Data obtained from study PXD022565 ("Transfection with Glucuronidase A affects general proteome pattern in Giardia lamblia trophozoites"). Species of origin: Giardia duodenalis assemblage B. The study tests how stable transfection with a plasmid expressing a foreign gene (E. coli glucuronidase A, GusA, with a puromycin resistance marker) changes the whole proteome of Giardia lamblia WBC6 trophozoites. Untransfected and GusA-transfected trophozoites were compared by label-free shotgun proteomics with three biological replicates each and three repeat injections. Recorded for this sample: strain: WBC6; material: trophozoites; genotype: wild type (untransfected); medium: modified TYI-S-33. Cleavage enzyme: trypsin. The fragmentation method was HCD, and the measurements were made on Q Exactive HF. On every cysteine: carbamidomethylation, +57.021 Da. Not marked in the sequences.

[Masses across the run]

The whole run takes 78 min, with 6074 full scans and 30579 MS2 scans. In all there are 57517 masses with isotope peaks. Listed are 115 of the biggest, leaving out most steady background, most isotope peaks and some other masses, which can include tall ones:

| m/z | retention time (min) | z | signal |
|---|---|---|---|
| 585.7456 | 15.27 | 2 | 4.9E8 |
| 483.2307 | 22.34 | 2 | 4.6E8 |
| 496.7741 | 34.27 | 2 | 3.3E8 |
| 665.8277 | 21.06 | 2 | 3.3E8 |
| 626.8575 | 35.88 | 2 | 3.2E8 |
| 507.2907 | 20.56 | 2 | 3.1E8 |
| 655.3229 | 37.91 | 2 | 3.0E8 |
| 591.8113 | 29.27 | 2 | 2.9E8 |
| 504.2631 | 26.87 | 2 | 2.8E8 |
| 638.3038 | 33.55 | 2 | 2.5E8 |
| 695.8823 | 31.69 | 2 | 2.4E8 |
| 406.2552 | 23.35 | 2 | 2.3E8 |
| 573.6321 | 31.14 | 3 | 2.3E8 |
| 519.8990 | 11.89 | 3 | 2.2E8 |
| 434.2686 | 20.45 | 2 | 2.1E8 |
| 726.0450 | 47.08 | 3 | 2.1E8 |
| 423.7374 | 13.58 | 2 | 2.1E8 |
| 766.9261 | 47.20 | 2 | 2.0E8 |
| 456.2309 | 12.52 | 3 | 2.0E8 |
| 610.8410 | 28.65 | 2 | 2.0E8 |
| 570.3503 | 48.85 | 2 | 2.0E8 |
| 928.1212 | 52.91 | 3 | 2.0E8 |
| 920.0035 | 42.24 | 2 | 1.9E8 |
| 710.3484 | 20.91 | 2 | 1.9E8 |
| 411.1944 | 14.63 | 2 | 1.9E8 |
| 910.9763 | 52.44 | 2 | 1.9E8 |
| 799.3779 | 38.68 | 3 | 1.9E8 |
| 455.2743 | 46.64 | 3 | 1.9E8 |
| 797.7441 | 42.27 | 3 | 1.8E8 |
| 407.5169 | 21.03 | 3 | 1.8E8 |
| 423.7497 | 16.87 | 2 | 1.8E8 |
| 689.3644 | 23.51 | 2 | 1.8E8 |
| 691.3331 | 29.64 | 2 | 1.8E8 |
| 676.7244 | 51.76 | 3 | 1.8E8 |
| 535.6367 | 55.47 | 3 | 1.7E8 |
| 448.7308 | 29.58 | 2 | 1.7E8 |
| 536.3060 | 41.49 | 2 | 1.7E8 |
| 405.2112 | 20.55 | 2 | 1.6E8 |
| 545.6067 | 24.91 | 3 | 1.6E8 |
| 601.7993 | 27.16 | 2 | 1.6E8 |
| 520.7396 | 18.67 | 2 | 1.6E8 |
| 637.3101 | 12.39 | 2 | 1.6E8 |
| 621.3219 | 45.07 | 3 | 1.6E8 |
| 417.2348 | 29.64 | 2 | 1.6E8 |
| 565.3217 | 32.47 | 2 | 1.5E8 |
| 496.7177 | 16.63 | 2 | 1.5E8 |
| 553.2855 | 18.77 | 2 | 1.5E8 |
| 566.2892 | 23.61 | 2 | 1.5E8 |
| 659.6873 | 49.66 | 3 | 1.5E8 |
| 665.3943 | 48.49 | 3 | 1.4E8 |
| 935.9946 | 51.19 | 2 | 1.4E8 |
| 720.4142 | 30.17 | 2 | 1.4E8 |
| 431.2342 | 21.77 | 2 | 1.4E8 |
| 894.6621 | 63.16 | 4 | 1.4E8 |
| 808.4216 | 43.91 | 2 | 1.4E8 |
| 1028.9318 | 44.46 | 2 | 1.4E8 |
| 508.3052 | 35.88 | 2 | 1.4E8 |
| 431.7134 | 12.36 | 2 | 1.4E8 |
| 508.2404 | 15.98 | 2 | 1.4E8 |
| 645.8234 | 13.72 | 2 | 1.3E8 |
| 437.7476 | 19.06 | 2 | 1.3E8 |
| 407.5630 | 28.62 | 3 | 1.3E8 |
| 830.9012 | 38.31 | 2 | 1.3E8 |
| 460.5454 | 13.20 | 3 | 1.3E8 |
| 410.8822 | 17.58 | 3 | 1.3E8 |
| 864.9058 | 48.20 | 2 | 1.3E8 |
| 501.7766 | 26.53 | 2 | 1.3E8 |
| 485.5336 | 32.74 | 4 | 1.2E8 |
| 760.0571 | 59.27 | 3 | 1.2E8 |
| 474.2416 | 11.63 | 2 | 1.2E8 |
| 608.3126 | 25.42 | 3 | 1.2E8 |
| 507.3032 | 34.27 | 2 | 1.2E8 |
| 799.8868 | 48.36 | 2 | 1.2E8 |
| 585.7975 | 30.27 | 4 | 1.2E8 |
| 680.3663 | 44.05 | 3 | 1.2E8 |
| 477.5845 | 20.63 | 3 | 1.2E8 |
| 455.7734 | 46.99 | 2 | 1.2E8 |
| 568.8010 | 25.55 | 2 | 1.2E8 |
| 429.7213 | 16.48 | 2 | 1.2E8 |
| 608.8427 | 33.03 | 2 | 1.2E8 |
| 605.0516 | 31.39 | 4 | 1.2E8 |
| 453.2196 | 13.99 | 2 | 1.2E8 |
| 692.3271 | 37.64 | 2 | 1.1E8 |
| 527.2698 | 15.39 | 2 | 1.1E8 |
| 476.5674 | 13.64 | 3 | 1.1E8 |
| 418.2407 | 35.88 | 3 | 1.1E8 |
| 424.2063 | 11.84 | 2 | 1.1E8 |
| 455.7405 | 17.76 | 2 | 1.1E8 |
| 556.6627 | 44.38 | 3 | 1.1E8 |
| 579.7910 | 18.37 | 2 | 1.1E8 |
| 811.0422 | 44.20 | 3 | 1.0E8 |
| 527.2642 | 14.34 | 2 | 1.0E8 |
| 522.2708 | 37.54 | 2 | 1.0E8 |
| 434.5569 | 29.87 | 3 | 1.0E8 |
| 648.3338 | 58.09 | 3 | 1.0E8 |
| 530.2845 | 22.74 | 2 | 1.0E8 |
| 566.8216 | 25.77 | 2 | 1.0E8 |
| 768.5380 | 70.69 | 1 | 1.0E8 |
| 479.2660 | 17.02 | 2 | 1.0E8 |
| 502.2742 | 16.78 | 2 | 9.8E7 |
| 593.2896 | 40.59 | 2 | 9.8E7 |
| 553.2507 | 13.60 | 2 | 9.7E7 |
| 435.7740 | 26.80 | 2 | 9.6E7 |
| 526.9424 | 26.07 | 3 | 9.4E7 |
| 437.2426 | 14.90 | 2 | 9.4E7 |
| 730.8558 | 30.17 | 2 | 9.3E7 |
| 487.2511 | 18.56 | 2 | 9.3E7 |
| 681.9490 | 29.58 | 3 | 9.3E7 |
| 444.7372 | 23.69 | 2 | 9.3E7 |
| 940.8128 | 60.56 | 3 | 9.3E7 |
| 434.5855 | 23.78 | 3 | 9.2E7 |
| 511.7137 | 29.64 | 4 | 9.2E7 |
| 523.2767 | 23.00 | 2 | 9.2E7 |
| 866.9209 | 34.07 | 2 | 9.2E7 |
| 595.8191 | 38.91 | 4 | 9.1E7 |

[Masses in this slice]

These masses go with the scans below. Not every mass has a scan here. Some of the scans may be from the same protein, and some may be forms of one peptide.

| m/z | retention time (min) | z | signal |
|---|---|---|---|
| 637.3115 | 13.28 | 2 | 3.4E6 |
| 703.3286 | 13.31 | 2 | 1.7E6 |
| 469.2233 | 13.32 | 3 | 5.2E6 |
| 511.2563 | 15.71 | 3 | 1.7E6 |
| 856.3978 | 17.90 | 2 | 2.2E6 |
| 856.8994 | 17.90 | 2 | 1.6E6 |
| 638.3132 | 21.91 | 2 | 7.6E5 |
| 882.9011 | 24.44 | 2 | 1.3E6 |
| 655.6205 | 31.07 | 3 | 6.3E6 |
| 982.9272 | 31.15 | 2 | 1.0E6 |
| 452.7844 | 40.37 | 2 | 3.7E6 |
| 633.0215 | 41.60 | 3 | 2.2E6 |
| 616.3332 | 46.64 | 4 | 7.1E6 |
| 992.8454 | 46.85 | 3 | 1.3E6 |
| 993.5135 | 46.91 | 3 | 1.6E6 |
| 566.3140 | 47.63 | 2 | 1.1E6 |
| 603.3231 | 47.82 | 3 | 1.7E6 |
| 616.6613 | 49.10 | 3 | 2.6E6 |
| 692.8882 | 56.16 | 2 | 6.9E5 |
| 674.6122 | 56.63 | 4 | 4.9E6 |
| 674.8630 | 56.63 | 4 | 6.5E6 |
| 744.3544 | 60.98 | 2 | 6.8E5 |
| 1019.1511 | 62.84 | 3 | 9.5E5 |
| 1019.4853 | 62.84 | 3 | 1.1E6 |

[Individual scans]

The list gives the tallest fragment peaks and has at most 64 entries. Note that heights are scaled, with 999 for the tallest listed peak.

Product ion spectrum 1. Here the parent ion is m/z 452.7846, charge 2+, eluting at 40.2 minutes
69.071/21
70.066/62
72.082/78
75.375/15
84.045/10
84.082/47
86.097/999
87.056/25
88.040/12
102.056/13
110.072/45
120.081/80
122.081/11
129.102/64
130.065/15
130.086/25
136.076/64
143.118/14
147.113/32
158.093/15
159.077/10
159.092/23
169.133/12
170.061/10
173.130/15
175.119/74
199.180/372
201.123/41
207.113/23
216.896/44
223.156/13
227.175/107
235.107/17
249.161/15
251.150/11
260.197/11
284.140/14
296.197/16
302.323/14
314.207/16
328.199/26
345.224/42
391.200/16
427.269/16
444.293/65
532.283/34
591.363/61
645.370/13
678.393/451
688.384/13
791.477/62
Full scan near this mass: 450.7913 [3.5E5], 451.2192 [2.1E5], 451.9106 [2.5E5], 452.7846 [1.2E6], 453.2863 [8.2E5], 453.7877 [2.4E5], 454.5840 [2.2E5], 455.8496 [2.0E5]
Assignment: ILSFVGIR
Conf.: 0.99
From: Uncharacterized protein (QR46_0932, A0A132NYA0)
Fragment annotation: {"72.082": "V immonium", "86.097": "L/I immonium", "120.081": "F immonium", "158.093": "y1-NH3+", "173.130": "LS-CO internal", "175.119": "y1+", "199.180": "a2+", "201.123": "LS internal", "207.113": "SF-CO internal", "227.175": "b2+", "235.107": "SF internal", "296.197": "b3-H2O+", "314.207": "b3+", "328.199": "y3-NH3+", "345.224": "y3+", "391.200": "SFVG internal", "427.269": "y4-NH3+", "444.293": "y4+", "591.363": "y5+", "678.393": "y6+", "791.477": "y7+"}

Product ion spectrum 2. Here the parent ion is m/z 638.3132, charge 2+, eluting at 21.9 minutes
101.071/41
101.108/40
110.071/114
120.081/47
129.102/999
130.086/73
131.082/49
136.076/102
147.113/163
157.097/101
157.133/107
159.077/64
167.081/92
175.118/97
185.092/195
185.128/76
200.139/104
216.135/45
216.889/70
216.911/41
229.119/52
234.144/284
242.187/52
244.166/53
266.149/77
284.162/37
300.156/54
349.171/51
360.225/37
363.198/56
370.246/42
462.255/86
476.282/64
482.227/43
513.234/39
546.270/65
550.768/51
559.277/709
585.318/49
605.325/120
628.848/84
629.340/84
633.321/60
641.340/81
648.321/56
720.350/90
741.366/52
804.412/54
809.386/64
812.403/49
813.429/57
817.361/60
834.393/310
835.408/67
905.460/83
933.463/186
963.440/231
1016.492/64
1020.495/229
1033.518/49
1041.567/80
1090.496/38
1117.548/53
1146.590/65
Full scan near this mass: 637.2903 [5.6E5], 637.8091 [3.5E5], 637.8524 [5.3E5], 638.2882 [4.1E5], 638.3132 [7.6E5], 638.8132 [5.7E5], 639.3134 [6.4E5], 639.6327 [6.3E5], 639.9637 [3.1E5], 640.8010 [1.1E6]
Assignment: ASPSVNDELTSR
Conf.: 0.99
From: Uncharacterized protein (QR46_0932, A0A132NYA0)
Fragment annotation: {"131.082": "a2+", "159.077": "b2+", "175.118": "y1+", "266.149": "PSV-H2O internal", "284.162": "PSV internal", "363.198": "y3+", "476.282": "y4+", "550.768": "y10-NH3++", "559.277": "y10++", "605.325": "y5+", "720.350": "y6+", "817.361": "y7-NH3+", "834.393": "y7+", "933.463": "y8+", "1020.495": "y9+", "1117.548": "y10+"}
Likely also present: KLQTGVADLDSK [z=2] - y1+ 147.113, y2+ 234.144, b2+ 242.187, y3+ 349.171, b3+ 370.246, y4+ 462.255, y6+ 648.321, y8+ 804.412, y9+ 905.460, y10+ 1033.518

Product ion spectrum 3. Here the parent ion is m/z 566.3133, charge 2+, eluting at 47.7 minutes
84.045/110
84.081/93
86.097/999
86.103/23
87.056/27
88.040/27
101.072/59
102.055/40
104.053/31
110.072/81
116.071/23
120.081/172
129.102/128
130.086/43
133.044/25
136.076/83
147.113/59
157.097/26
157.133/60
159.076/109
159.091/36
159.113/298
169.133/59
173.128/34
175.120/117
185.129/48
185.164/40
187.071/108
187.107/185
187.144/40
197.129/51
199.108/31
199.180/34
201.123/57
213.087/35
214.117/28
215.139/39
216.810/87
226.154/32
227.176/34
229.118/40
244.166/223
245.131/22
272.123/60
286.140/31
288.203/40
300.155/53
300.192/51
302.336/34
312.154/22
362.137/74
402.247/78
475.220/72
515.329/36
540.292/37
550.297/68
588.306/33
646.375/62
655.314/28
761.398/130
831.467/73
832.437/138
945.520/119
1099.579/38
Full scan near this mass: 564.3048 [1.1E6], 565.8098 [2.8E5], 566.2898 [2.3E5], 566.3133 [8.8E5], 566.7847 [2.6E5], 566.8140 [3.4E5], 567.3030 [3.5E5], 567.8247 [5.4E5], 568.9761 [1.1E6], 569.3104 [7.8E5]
Assignment: SVLADMLGAVR
Conf.: 0.99
Fragment annotation: {"86.097": "L/I immonium", "88.040": "D immonium", "104.053": "M immonium", "157.133": "LA-CO internal", "159.076": "AD-CO internal", "159.113": "a2+", "175.120": "y1+", "185.129": "LA internal", "187.071": "AD internal", "187.107": "b2+", "245.131": "ML internal", "300.155": "LAD internal", "300.192": "b3+", "402.247": "y4+", "515.329": "y5+", "646.375": "y6+", "761.398": "y7+", "832.437": "y8+", "945.520": "y9+"}

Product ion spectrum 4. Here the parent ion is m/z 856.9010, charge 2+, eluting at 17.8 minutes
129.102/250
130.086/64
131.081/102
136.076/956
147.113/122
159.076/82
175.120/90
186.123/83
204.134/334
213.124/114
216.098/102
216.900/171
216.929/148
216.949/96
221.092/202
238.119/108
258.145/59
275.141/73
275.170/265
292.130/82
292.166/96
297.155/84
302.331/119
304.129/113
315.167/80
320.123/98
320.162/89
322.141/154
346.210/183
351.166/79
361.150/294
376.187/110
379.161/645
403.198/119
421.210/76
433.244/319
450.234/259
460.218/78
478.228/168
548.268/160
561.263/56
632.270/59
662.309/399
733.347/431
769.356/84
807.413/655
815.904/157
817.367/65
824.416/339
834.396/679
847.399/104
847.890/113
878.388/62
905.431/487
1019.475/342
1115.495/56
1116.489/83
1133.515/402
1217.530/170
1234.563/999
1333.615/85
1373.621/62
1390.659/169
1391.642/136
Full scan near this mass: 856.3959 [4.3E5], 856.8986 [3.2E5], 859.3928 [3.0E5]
Assignment: SAYGVTNNATANDSAAGK at M+1
Conf.: 0.99
Fragment annotation: {"129.102": "y1-H2O+", "130.086": "y1-NH3+", "131.081": "a2+", "136.076": "Y immonium", "147.113": "y1+", "159.076": "b2+", "186.123": "y2-H2O+", "204.134": "y2+", "216.098": "TN internal", "221.092": "YG internal", "258.145": "y3-NH3+", "275.170": "y3+", "292.130": "AYG internal", "297.155": "VTN-H2O internal", "304.129": "b3-H2O+", "315.167": "VTN internal", "320.162": "YGV internal", "322.141": "b3+", "346.210": "y4+", "351.166": "a4+", "361.150": "b4-H2O+", "379.161": "b4+", "421.210": "YGVT internal", "433.244": "y5+", "450.234": "a5+", "460.218": "b5-H2O+", "478.228": "b5+", "548.268": "y6+", "561.263": "b6-H2O+", "662.309": "y7+", "733.347": "y8+", "817.367": "y9-NH3+", "834.396": "y9+", "847.399": "p-H2O++", "847.890": "p-NH3++", "878.388": "b9+", "905.431": "y10+", "1019.475": "y11+", "1115.495": "y12-H2O+", "1116.489": "y12-NH3+", "1133.515": "y12+", "1217.530": "y13-NH3+", "1234.563": "y13+", "1373.621": "y15-NH3+", "1390.659": "y15+"}

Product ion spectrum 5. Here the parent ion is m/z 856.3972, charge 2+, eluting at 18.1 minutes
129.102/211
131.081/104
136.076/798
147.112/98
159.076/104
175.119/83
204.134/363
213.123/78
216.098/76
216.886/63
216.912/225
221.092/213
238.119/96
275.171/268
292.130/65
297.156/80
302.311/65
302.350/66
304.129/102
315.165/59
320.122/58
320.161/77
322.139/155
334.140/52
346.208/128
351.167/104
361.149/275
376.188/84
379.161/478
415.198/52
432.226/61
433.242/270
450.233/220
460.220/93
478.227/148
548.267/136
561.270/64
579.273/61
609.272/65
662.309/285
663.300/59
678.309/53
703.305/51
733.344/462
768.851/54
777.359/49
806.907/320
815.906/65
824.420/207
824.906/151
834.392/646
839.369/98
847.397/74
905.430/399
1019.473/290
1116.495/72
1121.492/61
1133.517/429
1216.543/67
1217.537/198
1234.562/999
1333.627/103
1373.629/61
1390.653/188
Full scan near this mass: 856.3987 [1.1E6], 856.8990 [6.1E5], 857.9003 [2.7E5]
Assignment: SAYGVTNNATANDSAAGK
Conf.: 0.99
Fragment annotation: {"129.102": "y1-H2O+", "131.081": "a2+", "136.076": "Y immonium", "147.112": "y1+", "159.076": "b2+", "204.134": "y2+", "216.098": "TN internal", "221.092": "YG internal", "275.171": "y3+", "292.130": "AYG internal", "297.156": "VTN-H2O internal", "304.129": "b3-H2O+", "315.165": "VTN internal", "320.161": "YGV internal", "322.139": "b3+", "346.208": "y4+", "351.167": "a4+", "361.149": "b4-H2O+", "379.161": "b4+", "433.242": "y5+", "450.233": "a5+", "460.220": "b5-H2O+", "478.227": "b5+", "548.267": "y6+", "561.270": "b6-H2O+", "579.273": "b6+", "609.272": "y13-NH3++", "662.309": "y7+", "733.344": "y8+", "768.851": "y16-NH3++", "777.359": "y16++", "834.392": "y9+", "847.397": "p-H2O++", "905.430": "y10+", "1019.473": "y11+", "1116.495": "y12-NH3+", "1133.517": "y12+", "1216.543": "y13-H2O+", "1217.537": "y13-NH3+", "1234.562": "y13+", "1333.627": "y14+", "1373.629": "y15-NH3+", "1390.653": "y15+"}

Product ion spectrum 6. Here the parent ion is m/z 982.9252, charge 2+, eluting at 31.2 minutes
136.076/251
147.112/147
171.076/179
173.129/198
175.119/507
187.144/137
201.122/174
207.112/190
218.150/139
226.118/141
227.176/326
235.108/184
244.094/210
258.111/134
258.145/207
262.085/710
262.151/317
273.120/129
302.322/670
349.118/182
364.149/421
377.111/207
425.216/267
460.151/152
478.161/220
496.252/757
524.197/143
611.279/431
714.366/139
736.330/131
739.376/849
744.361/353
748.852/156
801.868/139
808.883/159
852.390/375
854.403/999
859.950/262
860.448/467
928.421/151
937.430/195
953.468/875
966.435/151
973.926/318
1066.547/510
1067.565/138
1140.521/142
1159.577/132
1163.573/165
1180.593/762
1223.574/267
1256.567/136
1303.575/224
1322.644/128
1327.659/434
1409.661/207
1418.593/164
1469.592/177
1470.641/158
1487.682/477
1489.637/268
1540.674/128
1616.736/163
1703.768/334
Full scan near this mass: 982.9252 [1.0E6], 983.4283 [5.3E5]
Assignment: TCSECFNLVDKDAYSR
Conf.: 0.99
Fragment annotation: {"136.076": "Y immonium", "175.119": "y1+", "262.085": "b2+", "262.151": "y2+", "349.118": "b3+", "377.111": "CSE internal", "425.216": "y3+", "460.151": "b4-H2O+", "478.161": "b4+", "496.252": "y4+", "611.279": "y5+", "739.376": "y6+", "744.361": "y12++", "808.883": "y13++", "852.390": "y14++", "854.403": "y7+", "953.468": "y8+", "973.926": "p-H2O++", "1066.547": "y9+", "1163.573": "y10-NH3+", "1180.593": "y10+", "1327.659": "y11+", "1469.592": "b12+", "1487.682": "y12+", "1616.736": "y13+", "1703.768": "y14+"}
Likely also present: YAEIADYCGFTNKNDGK [z=2] - y1+ 147.112, b2+ 235.108, b3+ 364.149, y11+ 1303.575, y12+ 1418.593, y13+ 1489.637

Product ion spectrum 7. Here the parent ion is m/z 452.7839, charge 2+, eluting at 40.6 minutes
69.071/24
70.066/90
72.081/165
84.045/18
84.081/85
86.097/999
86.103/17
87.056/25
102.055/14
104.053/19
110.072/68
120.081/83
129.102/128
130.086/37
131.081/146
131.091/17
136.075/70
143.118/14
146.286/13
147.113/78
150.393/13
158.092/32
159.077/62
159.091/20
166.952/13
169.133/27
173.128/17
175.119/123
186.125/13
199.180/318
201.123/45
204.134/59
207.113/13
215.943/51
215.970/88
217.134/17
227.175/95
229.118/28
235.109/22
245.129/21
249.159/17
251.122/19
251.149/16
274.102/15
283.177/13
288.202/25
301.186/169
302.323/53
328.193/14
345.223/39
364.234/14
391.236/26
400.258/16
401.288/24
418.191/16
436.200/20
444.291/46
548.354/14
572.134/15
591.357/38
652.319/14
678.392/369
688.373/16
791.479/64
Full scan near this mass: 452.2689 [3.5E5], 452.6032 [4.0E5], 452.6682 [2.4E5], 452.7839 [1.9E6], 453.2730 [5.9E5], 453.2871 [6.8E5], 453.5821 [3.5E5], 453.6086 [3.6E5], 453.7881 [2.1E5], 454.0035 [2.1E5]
Same precursor as scan 1 and at about the same time. The peaks in common include scan 1's b2+, y1+, y3+, y4+, y5+, y6+ and y7+.
Assignment: ILSFVGIR
Conf.: 0.99
From: Uncharacterized protein (QR46_0932, A0A132NYA0)
Fragment annotation: {"72.081": "V immonium", "86.097": "L/I immonium", "120.081": "F immonium", "158.092": "y1-NH3+", "173.128": "LS-CO internal", "175.119": "y1+", "199.180": "a2+", "201.123": "LS internal", "207.113": "SF-CO internal", "227.175": "b2+", "235.109": "SF internal", "288.202": "y2+", "328.193": "y3-NH3+", "345.223": "y3+", "444.291": "y4+", "591.357": "y5+", "678.392": "y6+", "791.479": "y7+"}

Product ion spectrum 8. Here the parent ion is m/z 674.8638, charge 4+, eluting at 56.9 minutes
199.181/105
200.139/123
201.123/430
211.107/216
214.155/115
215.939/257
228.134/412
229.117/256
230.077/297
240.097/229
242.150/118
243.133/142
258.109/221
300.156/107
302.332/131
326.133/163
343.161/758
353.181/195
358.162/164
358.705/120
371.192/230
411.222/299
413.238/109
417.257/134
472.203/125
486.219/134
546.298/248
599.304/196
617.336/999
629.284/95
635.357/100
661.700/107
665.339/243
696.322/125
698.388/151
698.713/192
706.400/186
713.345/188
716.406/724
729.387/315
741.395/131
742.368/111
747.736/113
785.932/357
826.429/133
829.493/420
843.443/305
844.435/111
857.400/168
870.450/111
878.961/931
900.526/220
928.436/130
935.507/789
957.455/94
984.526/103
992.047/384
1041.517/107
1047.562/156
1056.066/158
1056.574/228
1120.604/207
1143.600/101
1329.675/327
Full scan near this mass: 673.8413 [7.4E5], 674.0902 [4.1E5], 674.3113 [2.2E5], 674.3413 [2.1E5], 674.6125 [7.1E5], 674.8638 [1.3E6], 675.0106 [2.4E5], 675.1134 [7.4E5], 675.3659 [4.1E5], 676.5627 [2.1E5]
Assignment: INDLEQLIADIKGENEALVAENKR at M+1
Conf.: 0.99
From: Uncharacterized protein (QR46_0932, A0A132NYA0)
Fragment annotation: {"200.139": "a2+", "201.123": "DL-CO internal", "211.107": "b2-NH3+", "214.155": "QL-CO internal", "228.134": "b2+", "229.117": "DL internal", "230.077": "ND internal", "240.097": "EQ-H2O internal", "242.150": "QL internal", "243.133": "LE internal", "258.109": "EQ internal", "300.156": "IAD internal", "326.133": "b3-NH3+", "343.161": "b3+", "353.181": "LEQ-H2O internal", "358.162": "DLE internal", "358.705": "y6++", "371.192": "LEQ internal", "413.238": "LIAD internal", "417.257": "y3+", "472.203": "NDLE internal", "486.219": "DLEQ internal", "546.298": "y4+", "617.336": "y5+", "661.700": "y18+++", "665.339": "y12++", "696.322": "b6-NH3+", "698.388": "y6-H2O+", "713.345": "b6+", "716.406": "y6+", "729.387": "y13++", "785.932": "y14++", "826.429": "b7+", "829.493": "y7+", "843.443": "y15++", "870.450": "y16-NH3++", "878.961": "y16++", "900.526": "y8+", "935.507": "y17++", "992.047": "y18++", "1047.562": "y19-NH3++", "1056.066": "y19++", "1056.574": "y19++ 13C", "1120.604": "y20++", "1143.600": "y10+", "1329.675": "y12+"}

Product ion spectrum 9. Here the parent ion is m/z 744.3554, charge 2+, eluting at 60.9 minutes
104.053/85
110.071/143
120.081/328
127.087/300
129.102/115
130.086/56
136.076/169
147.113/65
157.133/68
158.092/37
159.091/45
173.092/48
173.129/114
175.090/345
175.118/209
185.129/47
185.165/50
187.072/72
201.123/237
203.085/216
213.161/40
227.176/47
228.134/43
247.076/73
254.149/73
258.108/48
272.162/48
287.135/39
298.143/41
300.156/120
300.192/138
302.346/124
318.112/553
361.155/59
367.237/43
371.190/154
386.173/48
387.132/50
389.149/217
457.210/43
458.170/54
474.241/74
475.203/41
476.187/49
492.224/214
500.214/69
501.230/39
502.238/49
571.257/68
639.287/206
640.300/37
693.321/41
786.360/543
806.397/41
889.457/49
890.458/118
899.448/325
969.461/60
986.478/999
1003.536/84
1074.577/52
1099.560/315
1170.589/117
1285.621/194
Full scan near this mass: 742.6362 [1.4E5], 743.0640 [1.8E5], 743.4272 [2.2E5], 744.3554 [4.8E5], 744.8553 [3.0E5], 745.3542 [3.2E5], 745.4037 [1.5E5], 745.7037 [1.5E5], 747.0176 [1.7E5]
Assignment: AMDALSIFFGMER
Conf.: 0.99
Fragment annotation: {"104.053": "M immonium", "120.081": "F immonium", "157.133": "AL-CO internal", "158.092": "y1-NH3+", "173.129": "LS-CO internal", "175.090": "a2+", "175.118": "y1+", "185.129": "AL internal", "187.072": "DA internal", "201.123": "LS internal", "203.085": "b2+", "247.076": "MD internal", "254.149": "ALS-H2O internal", "272.162": "ALS internal", "287.135": "y2-NH3+", "300.156": "DAL internal", "318.112": "b3+", "361.155": "a4+", "389.149": "b4+", "474.241": "a5+", "475.203": "y4-NH3+", "492.224": "y4+", "502.238": "b5+", "571.257": "b6-H2O+", "639.287": "y5+", "786.360": "y6+", "899.448": "y7+", "969.461": "y8-NH3+", "986.478": "y8+", "1099.560": "y9+", "1170.589": "y10+", "1285.621": "y11+"}

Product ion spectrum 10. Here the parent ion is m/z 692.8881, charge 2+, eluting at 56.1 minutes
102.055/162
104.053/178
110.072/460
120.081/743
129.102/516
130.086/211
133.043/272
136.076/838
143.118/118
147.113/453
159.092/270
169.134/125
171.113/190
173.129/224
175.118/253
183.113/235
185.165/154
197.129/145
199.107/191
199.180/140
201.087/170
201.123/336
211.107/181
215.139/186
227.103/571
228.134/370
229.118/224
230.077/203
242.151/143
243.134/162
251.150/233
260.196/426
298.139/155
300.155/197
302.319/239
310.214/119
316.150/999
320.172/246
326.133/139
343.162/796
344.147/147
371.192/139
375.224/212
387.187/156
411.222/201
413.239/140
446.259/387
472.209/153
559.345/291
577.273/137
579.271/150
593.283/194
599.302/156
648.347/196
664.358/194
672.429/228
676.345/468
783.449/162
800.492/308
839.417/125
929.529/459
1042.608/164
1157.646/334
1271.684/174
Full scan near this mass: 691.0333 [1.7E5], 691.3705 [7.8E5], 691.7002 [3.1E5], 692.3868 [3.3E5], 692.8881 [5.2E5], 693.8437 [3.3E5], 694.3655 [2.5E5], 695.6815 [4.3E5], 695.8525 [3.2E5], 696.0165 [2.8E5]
Assignment: INDLEQLIADIK
Conf.: 0.99
From: Uncharacterized protein (QR46_0932, A0A132NYA0)
Fragment annotation: {"102.055": "E immonium", "129.102": "y1-H2O+", "130.086": "y1-NH3+", "147.113": "y1+", "211.107": "b2-NH3+", "228.134": "b2+", "260.196": "y2+", "300.155": "IAD internal", "326.133": "b3-NH3+", "343.162": "b3+", "371.192": "LEQ internal", "375.224": "y3+", "413.239": "LIAD internal", "446.259": "y4+", "559.345": "y5+", "672.429": "y6+", "800.492": "y7+", "929.529": "y8+", "1042.608": "y9+", "1157.646": "y10+", "1271.684": "y11+"}

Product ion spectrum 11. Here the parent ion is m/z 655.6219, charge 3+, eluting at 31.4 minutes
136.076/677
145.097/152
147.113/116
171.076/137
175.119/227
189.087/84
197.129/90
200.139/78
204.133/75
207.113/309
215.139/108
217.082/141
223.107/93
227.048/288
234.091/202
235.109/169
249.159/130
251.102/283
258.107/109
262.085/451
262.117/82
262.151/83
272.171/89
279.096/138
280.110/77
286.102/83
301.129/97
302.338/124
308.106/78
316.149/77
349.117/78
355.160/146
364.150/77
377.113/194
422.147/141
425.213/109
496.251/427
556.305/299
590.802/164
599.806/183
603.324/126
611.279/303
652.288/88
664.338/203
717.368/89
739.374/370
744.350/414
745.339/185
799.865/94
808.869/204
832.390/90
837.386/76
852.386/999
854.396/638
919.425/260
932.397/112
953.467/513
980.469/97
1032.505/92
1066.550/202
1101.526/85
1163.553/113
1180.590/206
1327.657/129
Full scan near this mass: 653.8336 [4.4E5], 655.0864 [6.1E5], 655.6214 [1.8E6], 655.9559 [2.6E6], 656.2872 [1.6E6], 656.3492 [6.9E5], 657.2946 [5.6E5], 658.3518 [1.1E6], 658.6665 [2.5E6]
Same neutral mass as scan 6, in a different charge state and at about the same time. Recurring here: scan 6's y7+, y8+, y9+, y10+, y11+, y12++, y13++ and y14++.
Assignment: TCSECFNLVDKDAYSR
Conf.: 0.99
Fragment annotation: {"136.076": "Y immonium", "175.119": "y1+", "189.087": "SE-CO internal", "207.113": "AY-CO internal", "217.082": "SE internal", "223.107": "YS-CO internal", "234.091": "a2+", "235.109": "AY internal", "251.102": "YS internal", "262.085": "b2+", "262.117": "FN internal", "262.151": "y2+", "280.110": "CF-CO internal", "308.106": "CF internal", "349.117": "b3+", "377.113": "CSE internal", "422.147": "CFN internal", "425.213": "y3+", "496.251": "y4+", "590.802": "y10++", "611.279": "y5+", "664.338": "y11++", "739.374": "y6+", "744.350": "y12++", "799.865": "y13-H2O++", "808.869": "y13++", "852.386": "y14++", "854.396": "y7+", "932.397": "y15++", "953.467": "y8+", "1066.550": "y9+", "1163.553": "y10-NH3+", "1180.590": "y10+", "1327.657": "y11+"}

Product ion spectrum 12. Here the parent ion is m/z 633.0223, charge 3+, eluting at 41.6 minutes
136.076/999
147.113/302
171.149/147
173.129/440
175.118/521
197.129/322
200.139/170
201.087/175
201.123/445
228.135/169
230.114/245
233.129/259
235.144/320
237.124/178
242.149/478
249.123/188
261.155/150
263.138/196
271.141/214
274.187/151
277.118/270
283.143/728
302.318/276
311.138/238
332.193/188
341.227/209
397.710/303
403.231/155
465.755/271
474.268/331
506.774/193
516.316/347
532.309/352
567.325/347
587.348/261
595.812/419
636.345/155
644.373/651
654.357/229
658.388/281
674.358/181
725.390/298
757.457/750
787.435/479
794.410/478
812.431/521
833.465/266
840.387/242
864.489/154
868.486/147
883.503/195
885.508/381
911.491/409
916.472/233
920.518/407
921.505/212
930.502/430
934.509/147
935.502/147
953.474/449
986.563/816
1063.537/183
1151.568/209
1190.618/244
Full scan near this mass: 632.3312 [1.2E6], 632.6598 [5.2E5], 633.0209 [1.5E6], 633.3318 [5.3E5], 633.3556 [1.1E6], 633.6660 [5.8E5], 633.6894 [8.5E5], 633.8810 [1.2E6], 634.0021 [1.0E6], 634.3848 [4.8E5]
Assignment: RALPESASVTQLQELVR
Conf.: 0.99
Fragment annotation: {"175.118": "y1+", "274.187": "y2+", "341.227": "b3+", "397.710": "b8-H2O++", "506.774": "b10++", "516.316": "y4+", "567.325": "b5+", "636.345": "b6-H2O+", "644.373": "y5+", "654.357": "b6+", "725.390": "b7+", "757.457": "y6+", "794.410": "b8-H2O+", "812.431": "b8+", "868.486": "y7-NH3+", "883.503": "a9+", "885.508": "y7+", "911.491": "b9+", "986.563": "y8+"}

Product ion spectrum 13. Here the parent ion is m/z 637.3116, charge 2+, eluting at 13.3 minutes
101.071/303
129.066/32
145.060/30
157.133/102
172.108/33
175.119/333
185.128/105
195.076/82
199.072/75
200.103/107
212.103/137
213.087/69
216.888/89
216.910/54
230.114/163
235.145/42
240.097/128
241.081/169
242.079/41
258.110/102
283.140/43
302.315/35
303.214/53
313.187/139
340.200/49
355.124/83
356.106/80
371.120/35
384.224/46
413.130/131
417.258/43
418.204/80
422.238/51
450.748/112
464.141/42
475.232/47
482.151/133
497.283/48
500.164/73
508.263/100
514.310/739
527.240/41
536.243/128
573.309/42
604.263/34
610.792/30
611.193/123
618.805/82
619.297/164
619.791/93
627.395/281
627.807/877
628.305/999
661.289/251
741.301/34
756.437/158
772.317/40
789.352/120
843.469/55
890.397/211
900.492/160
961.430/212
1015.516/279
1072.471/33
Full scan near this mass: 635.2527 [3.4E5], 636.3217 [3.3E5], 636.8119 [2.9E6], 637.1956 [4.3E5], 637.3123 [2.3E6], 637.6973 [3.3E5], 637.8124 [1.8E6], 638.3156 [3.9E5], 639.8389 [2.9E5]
Assignment: LAQATQGGENER
Conf.: 0.99
Fragment annotation: {"101.071": "Q immonium", "157.133": "a2+", "175.119": "y1+", "185.128": "b2+", "313.187": "b3+", "384.224": "b4+", "418.204": "y3+", "536.243": "y10-H2O++", "604.263": "y5+", "628.305": "p-H2O++", "661.289": "y6+", "772.317": "y7-NH3+", "789.352": "y7+", "890.397": "y8+", "961.430": "y9+", "1072.471": "y10-NH3+"}
Likely also present: QEDGSELPNKR [z=2] - b2+ 258.110, y2+ 303.214, y3+ 417.258, y4+ 514.310, y5+ 627.395, y6+ 756.437, y7+ 843.469, y8+ 900.492, y9+ 1015.516

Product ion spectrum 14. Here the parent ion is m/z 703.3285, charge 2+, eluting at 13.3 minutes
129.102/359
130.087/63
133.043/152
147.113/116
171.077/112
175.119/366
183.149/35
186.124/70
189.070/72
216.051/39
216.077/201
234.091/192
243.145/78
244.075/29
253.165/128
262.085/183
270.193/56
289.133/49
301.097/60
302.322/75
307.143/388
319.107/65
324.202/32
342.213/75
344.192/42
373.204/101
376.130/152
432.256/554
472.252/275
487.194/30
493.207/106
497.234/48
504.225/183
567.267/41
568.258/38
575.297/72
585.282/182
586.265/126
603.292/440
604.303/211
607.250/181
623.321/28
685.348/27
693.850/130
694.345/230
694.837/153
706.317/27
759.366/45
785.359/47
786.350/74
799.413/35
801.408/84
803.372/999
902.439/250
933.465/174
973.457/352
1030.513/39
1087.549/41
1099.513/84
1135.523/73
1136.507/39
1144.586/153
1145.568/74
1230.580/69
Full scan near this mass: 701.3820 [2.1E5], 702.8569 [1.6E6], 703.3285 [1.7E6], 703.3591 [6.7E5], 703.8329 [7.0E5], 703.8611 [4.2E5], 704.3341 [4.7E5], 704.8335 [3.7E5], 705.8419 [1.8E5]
Assignment: CTGGKVPVNGECK
Conf.: 0.99
Fragment annotation: {"129.102": "y1-H2O+", "130.087": "y1-NH3+", "133.043": "a1+", "147.113": "y1+", "186.124": "GK internal", "234.091": "a2+", "243.145": "GGK internal", "244.075": "b2-H2O+", "262.085": "b2+", "289.133": "y2-H2O+", "301.097": "b3-H2O+", "307.143": "y2+", "319.107": "b3+", "342.213": "GGKV internal", "344.192": "TGGK internal", "376.130": "b4+", "487.194": "b5-NH3+", "493.207": "y4+", "497.234": "PVNGE internal", "504.225": "b5+", "575.297": "a6+", "585.282": "b6-H2O+", "586.265": "b6-NH3+", "603.292": "b6+", "607.250": "y5+", "623.321": "y12++", "706.317": "y6+", "785.359": "y7-H2O+", "786.350": "y7-NH3+", "799.413": "b8+", "803.372": "y7+", "902.439": "y8+", "1087.549": "y10+", "1099.513": "b11+", "1144.586": "y11+"}
Likely also present: LRSDSLEGDKER [z=2] - y1+ 175.119, b2+ 270.193, y3+ 432.256, b4+ 472.252, y5+ 604.303, b7+ 801.408, y8+ 933.465, b9+ 973.457, y10+ 1135.523

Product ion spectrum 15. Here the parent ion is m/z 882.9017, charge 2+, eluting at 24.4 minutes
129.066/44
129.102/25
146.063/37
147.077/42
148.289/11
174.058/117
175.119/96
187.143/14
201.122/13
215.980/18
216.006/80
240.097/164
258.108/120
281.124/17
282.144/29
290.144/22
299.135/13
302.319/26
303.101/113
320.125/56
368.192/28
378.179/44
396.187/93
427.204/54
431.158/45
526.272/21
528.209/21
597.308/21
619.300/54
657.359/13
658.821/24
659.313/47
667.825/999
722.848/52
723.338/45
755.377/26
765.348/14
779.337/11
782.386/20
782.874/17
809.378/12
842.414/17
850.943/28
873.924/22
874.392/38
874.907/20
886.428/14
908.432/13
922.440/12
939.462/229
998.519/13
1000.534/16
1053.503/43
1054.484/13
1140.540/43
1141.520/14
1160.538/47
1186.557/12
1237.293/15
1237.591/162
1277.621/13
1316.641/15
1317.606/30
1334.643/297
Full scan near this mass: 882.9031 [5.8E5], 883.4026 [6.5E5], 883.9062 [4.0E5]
Assignment: [Acetyl]-MEQPPSNPSSAAVHDR
Conf.: 0.99
Fragment annotation: {"146.063": "a1+", "174.058": "b1+", "175.119": "y1+", "240.097": "EQ-H2O internal", "258.108": "EQ internal", "281.124": "PSN-H2O internal", "282.144": "PPS internal", "290.144": "y2+", "299.135": "PSN internal", "303.101": "b2+", "396.187": "PPSN internal", "427.204": "y3+", "431.158": "b3+", "526.272": "y4+", "528.209": "b4+", "597.308": "y5+", "619.300": "y12++", "658.821": "y13-H2O++", "659.313": "y13-NH3++", "667.825": "y13++", "722.848": "y14-H2O++", "723.338": "y14-NH3++", "755.377": "y7+", "842.414": "y8+", "874.392": "p-NH3++", "922.440": "y9-NH3+", "939.462": "y9+", "1053.503": "y10+", "1140.540": "y11+", "1237.591": "y12+", "1316.641": "y13-H2O+", "1317.606": "y13-NH3+", "1334.643": "y13+"}

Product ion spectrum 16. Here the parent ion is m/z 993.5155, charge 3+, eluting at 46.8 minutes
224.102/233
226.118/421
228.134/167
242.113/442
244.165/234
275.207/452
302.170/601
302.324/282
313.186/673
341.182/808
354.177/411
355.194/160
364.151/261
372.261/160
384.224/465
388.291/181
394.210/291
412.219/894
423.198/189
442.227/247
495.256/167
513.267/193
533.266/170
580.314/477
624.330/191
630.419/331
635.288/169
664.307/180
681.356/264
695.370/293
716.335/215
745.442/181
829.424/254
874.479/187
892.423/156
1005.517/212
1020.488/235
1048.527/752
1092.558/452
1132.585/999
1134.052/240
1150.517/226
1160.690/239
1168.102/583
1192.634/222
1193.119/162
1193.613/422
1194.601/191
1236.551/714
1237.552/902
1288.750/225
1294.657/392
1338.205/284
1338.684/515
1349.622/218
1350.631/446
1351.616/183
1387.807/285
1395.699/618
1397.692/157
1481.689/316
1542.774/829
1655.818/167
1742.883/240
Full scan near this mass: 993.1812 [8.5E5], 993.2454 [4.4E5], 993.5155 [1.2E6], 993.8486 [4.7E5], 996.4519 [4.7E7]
Assignment: SITPSGVAPAPQQSIFTTTSMEDELIKK at M+2
Conf.: 0.99
Fragment annotation: {"224.102": "PSG-H2O internal", "228.134": "GVA internal", "242.113": "PSG internal", "275.207": "y2+", "302.170": "b3+", "341.182": "PSGV internal", "354.177": "PQQ internal", "388.291": "y3+", "394.210": "PAPQ internal", "412.219": "PSGVA internal", "624.330": "b7-H2O+", "630.419": "y5+", "695.370": "b8-H2O+", "745.442": "y6+", "874.479": "y7+", "1005.517": "y8+", "1048.527": "y18++", "1092.558": "y9+", "1132.585": "y20++", "1168.102": "y21++", "1193.613": "y10+", "1294.657": "y11+", "1395.699": "y12+", "1542.774": "y13+", "1742.883": "y15+"}

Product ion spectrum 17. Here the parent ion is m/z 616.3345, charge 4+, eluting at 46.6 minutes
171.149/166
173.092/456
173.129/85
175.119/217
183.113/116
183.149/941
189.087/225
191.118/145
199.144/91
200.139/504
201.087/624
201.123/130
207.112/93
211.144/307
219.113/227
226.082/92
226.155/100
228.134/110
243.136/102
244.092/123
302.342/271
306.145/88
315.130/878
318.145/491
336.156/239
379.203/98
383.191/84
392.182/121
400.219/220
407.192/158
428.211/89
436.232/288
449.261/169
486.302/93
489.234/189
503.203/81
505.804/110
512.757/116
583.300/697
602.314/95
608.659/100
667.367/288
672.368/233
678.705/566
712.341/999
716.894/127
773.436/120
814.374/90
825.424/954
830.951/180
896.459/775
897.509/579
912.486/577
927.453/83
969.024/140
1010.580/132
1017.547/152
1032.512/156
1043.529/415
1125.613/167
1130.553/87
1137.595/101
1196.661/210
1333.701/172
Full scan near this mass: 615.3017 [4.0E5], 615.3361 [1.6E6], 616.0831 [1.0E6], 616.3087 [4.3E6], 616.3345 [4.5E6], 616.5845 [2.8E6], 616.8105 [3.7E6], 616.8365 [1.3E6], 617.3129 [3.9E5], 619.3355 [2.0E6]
Assignment: AENIPIYDLVHADIPKGETPIR at M+1
Conf.: 0.99
From: Uncharacterized protein (QR46_0932, A0A132NYA0)
Fragment annotation: {"173.092": "a2+", "175.119": "y1+", "201.087": "b2+", "315.130": "b3+", "392.182": "IYD internal", "400.219": "a4+", "428.211": "b4+", "449.261": "y8++", "486.302": "y4+", "489.234": "PIYD internal", "505.804": "y9++", "602.314": "PIYDL internal", "608.659": "y16+++", "667.367": "y12++", "672.368": "y6+", "678.705": "y18+++", "716.894": "y13++", "773.436": "y14++", "830.951": "y15++", "897.509": "y8+", "912.486": "y16++", "969.024": "y17++", "1010.580": "y9+", "1017.547": "y18++", "1125.613": "y10+", "1196.661": "y11+", "1333.701": "y12+"}

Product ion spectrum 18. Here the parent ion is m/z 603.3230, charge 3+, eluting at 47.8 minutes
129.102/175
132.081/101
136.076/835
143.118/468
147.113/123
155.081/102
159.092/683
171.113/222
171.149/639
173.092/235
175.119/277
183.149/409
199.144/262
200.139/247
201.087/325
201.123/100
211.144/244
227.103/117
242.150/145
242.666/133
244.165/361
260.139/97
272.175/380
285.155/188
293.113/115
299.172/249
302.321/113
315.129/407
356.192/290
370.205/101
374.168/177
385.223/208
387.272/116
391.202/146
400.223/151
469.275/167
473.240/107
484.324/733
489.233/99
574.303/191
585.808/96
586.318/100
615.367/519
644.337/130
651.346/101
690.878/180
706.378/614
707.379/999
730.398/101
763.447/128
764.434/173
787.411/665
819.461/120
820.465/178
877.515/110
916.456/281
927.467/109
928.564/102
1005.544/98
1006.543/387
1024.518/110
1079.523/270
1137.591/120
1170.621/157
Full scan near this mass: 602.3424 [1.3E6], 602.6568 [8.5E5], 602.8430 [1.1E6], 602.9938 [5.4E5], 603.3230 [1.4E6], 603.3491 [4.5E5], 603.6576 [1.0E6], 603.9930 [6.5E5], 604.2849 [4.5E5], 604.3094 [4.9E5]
Assignment: AENIPIYDLVHADIPK
Conf.: 0.90
From: Uncharacterized protein (QR46_0932, A0A132NYA0)
Fragment annotation: {"129.102": "y1-H2O+", "136.076": "Y immonium", "147.113": "y1+", "173.092": "a2+", "201.087": "b2+", "244.165": "y2+", "315.129": "b3+", "585.808": "y10++", "690.878": "y12++", "1170.621": "y10+"}

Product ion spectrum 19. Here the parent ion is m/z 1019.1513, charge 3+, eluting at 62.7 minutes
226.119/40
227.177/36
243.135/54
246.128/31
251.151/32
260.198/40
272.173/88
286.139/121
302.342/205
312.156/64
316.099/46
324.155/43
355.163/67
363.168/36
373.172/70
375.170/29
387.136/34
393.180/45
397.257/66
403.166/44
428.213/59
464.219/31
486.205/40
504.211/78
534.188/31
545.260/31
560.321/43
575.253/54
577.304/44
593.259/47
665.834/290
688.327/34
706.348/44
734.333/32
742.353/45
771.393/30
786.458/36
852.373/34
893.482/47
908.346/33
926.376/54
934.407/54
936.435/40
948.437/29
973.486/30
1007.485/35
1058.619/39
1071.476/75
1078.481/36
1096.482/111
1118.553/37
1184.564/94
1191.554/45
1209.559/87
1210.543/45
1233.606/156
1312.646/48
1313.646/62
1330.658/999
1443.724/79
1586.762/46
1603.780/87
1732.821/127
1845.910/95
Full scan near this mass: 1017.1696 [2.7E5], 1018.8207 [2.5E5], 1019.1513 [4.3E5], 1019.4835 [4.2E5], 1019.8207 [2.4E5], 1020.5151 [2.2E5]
Assignment: AVDSMETGYAAIIECLPPENWFYHLK at M+1
Conf.: 0.99
Fragment annotation: {"227.177": "II internal", "243.135": "IE internal", "251.151": "HL internal", "260.198": "y2+", "286.139": "b3+", "324.155": "PPE internal", "355.163": "b4-H2O+", "363.168": "GYAA internal", "373.172": "b4+", "393.180": "TGYA internal", "397.257": "y3+", "403.166": "IEC internal", "486.205": "b5-H2O+", "504.211": "b5+", "560.321": "y4+", "665.834": "y10++", "893.482": "y6+", "1096.482": "b11+", "1118.553": "y8-H2O+", "1191.554": "b12-H2O+", "1209.559": "b12+", "1233.606": "y9+", "1312.646": "y10-H2O+", "1313.646": "y10-NH3+", "1330.658": "y10+", "1443.724": "y11+", "1586.762": "y12-NH3+", "1603.780": "y12+", "1732.821": "y13+", "1845.910": "y14+"}

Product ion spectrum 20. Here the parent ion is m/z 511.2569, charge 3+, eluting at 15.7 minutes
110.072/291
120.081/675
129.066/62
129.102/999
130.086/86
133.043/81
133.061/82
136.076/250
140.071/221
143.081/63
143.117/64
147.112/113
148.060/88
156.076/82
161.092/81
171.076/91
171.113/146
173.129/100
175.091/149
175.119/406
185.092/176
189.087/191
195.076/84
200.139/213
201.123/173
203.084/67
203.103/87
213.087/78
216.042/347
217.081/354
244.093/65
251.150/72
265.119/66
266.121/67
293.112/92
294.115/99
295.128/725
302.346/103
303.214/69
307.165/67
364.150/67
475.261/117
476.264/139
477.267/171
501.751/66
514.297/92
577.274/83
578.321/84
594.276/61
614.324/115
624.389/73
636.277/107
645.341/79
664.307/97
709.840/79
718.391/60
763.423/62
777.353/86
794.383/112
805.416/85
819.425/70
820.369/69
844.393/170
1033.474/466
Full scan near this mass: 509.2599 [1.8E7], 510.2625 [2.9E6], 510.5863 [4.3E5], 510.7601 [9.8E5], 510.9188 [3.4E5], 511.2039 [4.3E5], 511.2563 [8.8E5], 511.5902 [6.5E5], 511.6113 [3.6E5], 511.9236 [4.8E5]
Assignment: LGEAKPGQSSAEMAR
Conf.: 0.90
Fragment annotation: {"143.117": "a2+", "171.113": "b2+", "175.119": "y1+", "577.274": "y5+", "664.307": "y6+", "709.840": "y14++", "1033.474": "y10+"}

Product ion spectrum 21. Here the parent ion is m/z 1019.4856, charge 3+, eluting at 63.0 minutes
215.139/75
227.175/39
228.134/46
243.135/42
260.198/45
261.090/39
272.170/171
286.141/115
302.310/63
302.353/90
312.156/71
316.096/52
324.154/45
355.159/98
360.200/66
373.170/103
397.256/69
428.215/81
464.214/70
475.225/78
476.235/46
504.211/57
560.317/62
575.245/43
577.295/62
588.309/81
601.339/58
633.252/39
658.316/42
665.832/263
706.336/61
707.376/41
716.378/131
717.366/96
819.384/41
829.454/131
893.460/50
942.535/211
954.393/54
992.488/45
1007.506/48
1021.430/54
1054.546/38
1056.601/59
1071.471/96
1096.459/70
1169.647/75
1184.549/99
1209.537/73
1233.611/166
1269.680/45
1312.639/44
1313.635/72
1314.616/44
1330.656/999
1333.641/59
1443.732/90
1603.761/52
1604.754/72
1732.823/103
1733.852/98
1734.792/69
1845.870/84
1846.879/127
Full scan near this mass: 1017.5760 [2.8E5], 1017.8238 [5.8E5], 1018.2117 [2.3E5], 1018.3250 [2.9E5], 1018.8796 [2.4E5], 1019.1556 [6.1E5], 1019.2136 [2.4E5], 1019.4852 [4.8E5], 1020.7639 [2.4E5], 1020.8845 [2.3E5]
Assignment: AVDSMETGYAAIIECLPPENWFYHLK at M+2
Conf.: 0.99
Fragment annotation: {"215.139": "IE-CO internal", "227.175": "II internal", "243.135": "IE internal", "260.198": "y2+", "261.090": "ME internal", "286.141": "b3+", "324.154": "PPE internal", "355.159": "b4-H2O+", "373.170": "b4+", "397.256": "y3+", "504.211": "b5+", "560.317": "y4+", "633.252": "b6+", "665.832": "y10++", "707.376": "y5+", "893.460": "y6+", "954.393": "b9+", "1007.506": "y7+", "1096.459": "b11+", "1209.537": "b12+", "1233.611": "y9+", "1312.639": "y10-H2O+", "1313.635": "y10-NH3+", "1330.656": "y10+", "1443.732": "y11+", "1603.761": "y12+", "1604.754": "y12+ 13C", "1732.823": "y13+", "1845.870": "y14+", "1846.879": "y14+ 13C"}

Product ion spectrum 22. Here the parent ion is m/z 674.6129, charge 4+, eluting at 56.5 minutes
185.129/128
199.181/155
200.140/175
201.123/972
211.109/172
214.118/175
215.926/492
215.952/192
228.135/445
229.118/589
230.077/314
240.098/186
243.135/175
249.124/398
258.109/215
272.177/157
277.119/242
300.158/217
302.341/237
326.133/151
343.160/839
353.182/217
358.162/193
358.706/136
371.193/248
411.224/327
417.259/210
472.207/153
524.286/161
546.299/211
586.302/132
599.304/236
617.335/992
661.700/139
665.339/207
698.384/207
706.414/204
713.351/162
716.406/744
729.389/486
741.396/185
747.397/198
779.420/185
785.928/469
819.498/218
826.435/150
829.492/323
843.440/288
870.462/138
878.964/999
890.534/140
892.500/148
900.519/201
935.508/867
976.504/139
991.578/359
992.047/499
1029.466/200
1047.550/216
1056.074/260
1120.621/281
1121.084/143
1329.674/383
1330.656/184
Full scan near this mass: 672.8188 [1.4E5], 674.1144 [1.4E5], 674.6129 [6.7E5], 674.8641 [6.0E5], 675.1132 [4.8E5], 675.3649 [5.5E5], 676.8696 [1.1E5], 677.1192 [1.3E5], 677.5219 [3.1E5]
Assignment: INDLEQLIADIKGENEALVAENKR
Conf.: 0.99
From: Uncharacterized protein (QR46_0932, A0A132NYA0)
Fragment annotation: {"185.129": "IA internal", "200.140": "a2+", "201.123": "DL-CO internal", "211.109": "b2-NH3+", "228.135": "b2+", "229.118": "DL internal", "230.077": "ND internal", "240.098": "EQ-H2O internal", "243.135": "LE internal", "258.109": "EQ internal", "326.133": "b3-NH3+", "343.160": "b3+", "353.182": "LEQ-H2O internal", "358.162": "DLE internal", "358.706": "y6++", "371.193": "LEQ internal", "417.259": "y3+", "472.207": "NDLE internal", "524.286": "y14+++", "546.299": "y4+", "586.302": "y16+++", "617.335": "y5+", "661.700": "y18+++", "665.339": "y12++", "698.384": "y6-H2O+", "713.351": "b6+", "716.406": "y6+", "729.389": "y13++", "747.397": "y20+++", "785.928": "y14++", "826.435": "b7+", "829.492": "y7+", "843.440": "y15++", "870.462": "y16-NH3++", "878.964": "y16++", "900.519": "y8+", "935.508": "y17++", "992.047": "y18++", "1047.550": "y19-NH3++", "1056.074": "y19++", "1329.674": "y12+"}

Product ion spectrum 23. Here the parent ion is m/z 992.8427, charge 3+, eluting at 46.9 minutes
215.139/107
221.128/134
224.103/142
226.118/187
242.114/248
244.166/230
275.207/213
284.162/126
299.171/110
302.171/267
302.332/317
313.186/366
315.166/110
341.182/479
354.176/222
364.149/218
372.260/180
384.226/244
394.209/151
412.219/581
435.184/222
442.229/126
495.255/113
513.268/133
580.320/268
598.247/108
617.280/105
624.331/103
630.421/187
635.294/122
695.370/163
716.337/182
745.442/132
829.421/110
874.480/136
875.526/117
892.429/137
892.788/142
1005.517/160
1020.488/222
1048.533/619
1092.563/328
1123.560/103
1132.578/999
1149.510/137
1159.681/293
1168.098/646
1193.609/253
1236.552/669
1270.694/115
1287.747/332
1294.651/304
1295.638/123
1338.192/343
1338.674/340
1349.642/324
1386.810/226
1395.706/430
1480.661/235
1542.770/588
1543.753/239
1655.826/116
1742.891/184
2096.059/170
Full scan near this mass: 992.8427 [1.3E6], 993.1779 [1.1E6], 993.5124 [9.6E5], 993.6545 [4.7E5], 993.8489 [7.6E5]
Assignment: SITPSGVAPAPQQSIFTTTSMEDELIKK
Conf.: 0.99
Fragment annotation: {"215.139": "IT internal", "224.103": "PSG-H2O internal", "226.118": "PQ internal", "242.114": "PSG internal", "275.207": "y2+", "284.162": "b3-H2O+", "302.171": "b3+", "315.166": "SGVA internal", "341.182": "PSGV internal", "354.176": "PQQ internal", "394.209": "PAPQ internal", "412.219": "PSGVA internal", "624.331": "b7-H2O+", "630.421": "y5+", "695.370": "b8-H2O+", "745.442": "y6+", "874.480": "y7+", "1005.517": "y8+", "1048.533": "y18++", "1092.563": "y9+", "1123.560": "y20-H2O++", "1132.578": "y20++", "1168.098": "y21++", "1193.609": "y10+", "1294.651": "y11+", "1338.192": "y25++", "1395.706": "y12+", "1542.770": "y13+", "1742.891": "y15+", "2096.059": "y18+"}

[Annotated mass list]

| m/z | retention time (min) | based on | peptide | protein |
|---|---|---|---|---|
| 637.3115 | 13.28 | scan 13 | LAQATQGGENER | - |
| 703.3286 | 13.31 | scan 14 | CTGGKVPVNGECK | - |
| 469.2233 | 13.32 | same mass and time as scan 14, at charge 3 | CTGGKVPVNGECK | - |
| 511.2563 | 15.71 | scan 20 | LGEAKPGQSSAEMAR | - |
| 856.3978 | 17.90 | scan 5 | SAYGVTNNATANDSAAGK | - |
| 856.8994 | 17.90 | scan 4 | SAYGVTNNATANDSAAGK at M+1 | - |
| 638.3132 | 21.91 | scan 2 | ASPSVNDELTSR | Uncharacterized protein (A0A132NYA0) |
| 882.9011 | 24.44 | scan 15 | [Acetyl]-MEQPPSNPSSAAVHDR | - |
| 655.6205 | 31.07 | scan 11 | TCSECFNLVDKDAYSR | - |
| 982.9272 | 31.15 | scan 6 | TCSECFNLVDKDAYSR | - |
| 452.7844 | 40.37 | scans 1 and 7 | ILSFVGIR | Uncharacterized protein (A0A132NYA0) |
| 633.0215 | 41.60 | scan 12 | RALPESASVTQLQELVR | - |
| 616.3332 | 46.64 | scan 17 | AENIPIYDLVHADIPKGETPIR at M+1 | Uncharacterized protein (A0A132NYA0) |
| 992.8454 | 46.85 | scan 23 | SITPSGVAPAPQQSIFTTTSMEDELIKK | - |
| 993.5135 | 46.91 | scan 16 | SITPSGVAPAPQQSIFTTTSMEDELIKK at M+2 | - |
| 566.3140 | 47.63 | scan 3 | SVLADMLGAVR | - |
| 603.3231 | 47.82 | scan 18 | AENIPIYDLVHADIPK | Uncharacterized protein (A0A132NYA0) |
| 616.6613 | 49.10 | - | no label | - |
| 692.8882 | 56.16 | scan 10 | INDLEQLIADIK | Uncharacterized protein (A0A132NYA0) |
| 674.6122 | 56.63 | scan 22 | INDLEQLIADIKGENEALVAENKR | Uncharacterized protein (A0A132NYA0) |
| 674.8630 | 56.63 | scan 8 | INDLEQLIADIKGENEALVAENKR at M+1 | Uncharacterized protein (A0A132NYA0) |
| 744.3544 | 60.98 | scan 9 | AMDALSIFFGMER | - |
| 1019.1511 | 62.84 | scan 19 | AVDSMETGYAAIIECLPPENWFYHLK at M+1 | - |
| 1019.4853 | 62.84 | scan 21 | AVDSMETGYAAIIECLPPENWFYHLK at M+2 | - |

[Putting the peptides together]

- Scans 1, 2, 7, 8, 10, 17, 18 and 22: 6 peptides of Uncharacterized protein (QR46_0932, A0A132NYA0). These scans cover residues 26-33, 81-102 and 111-146 of its 171 residues.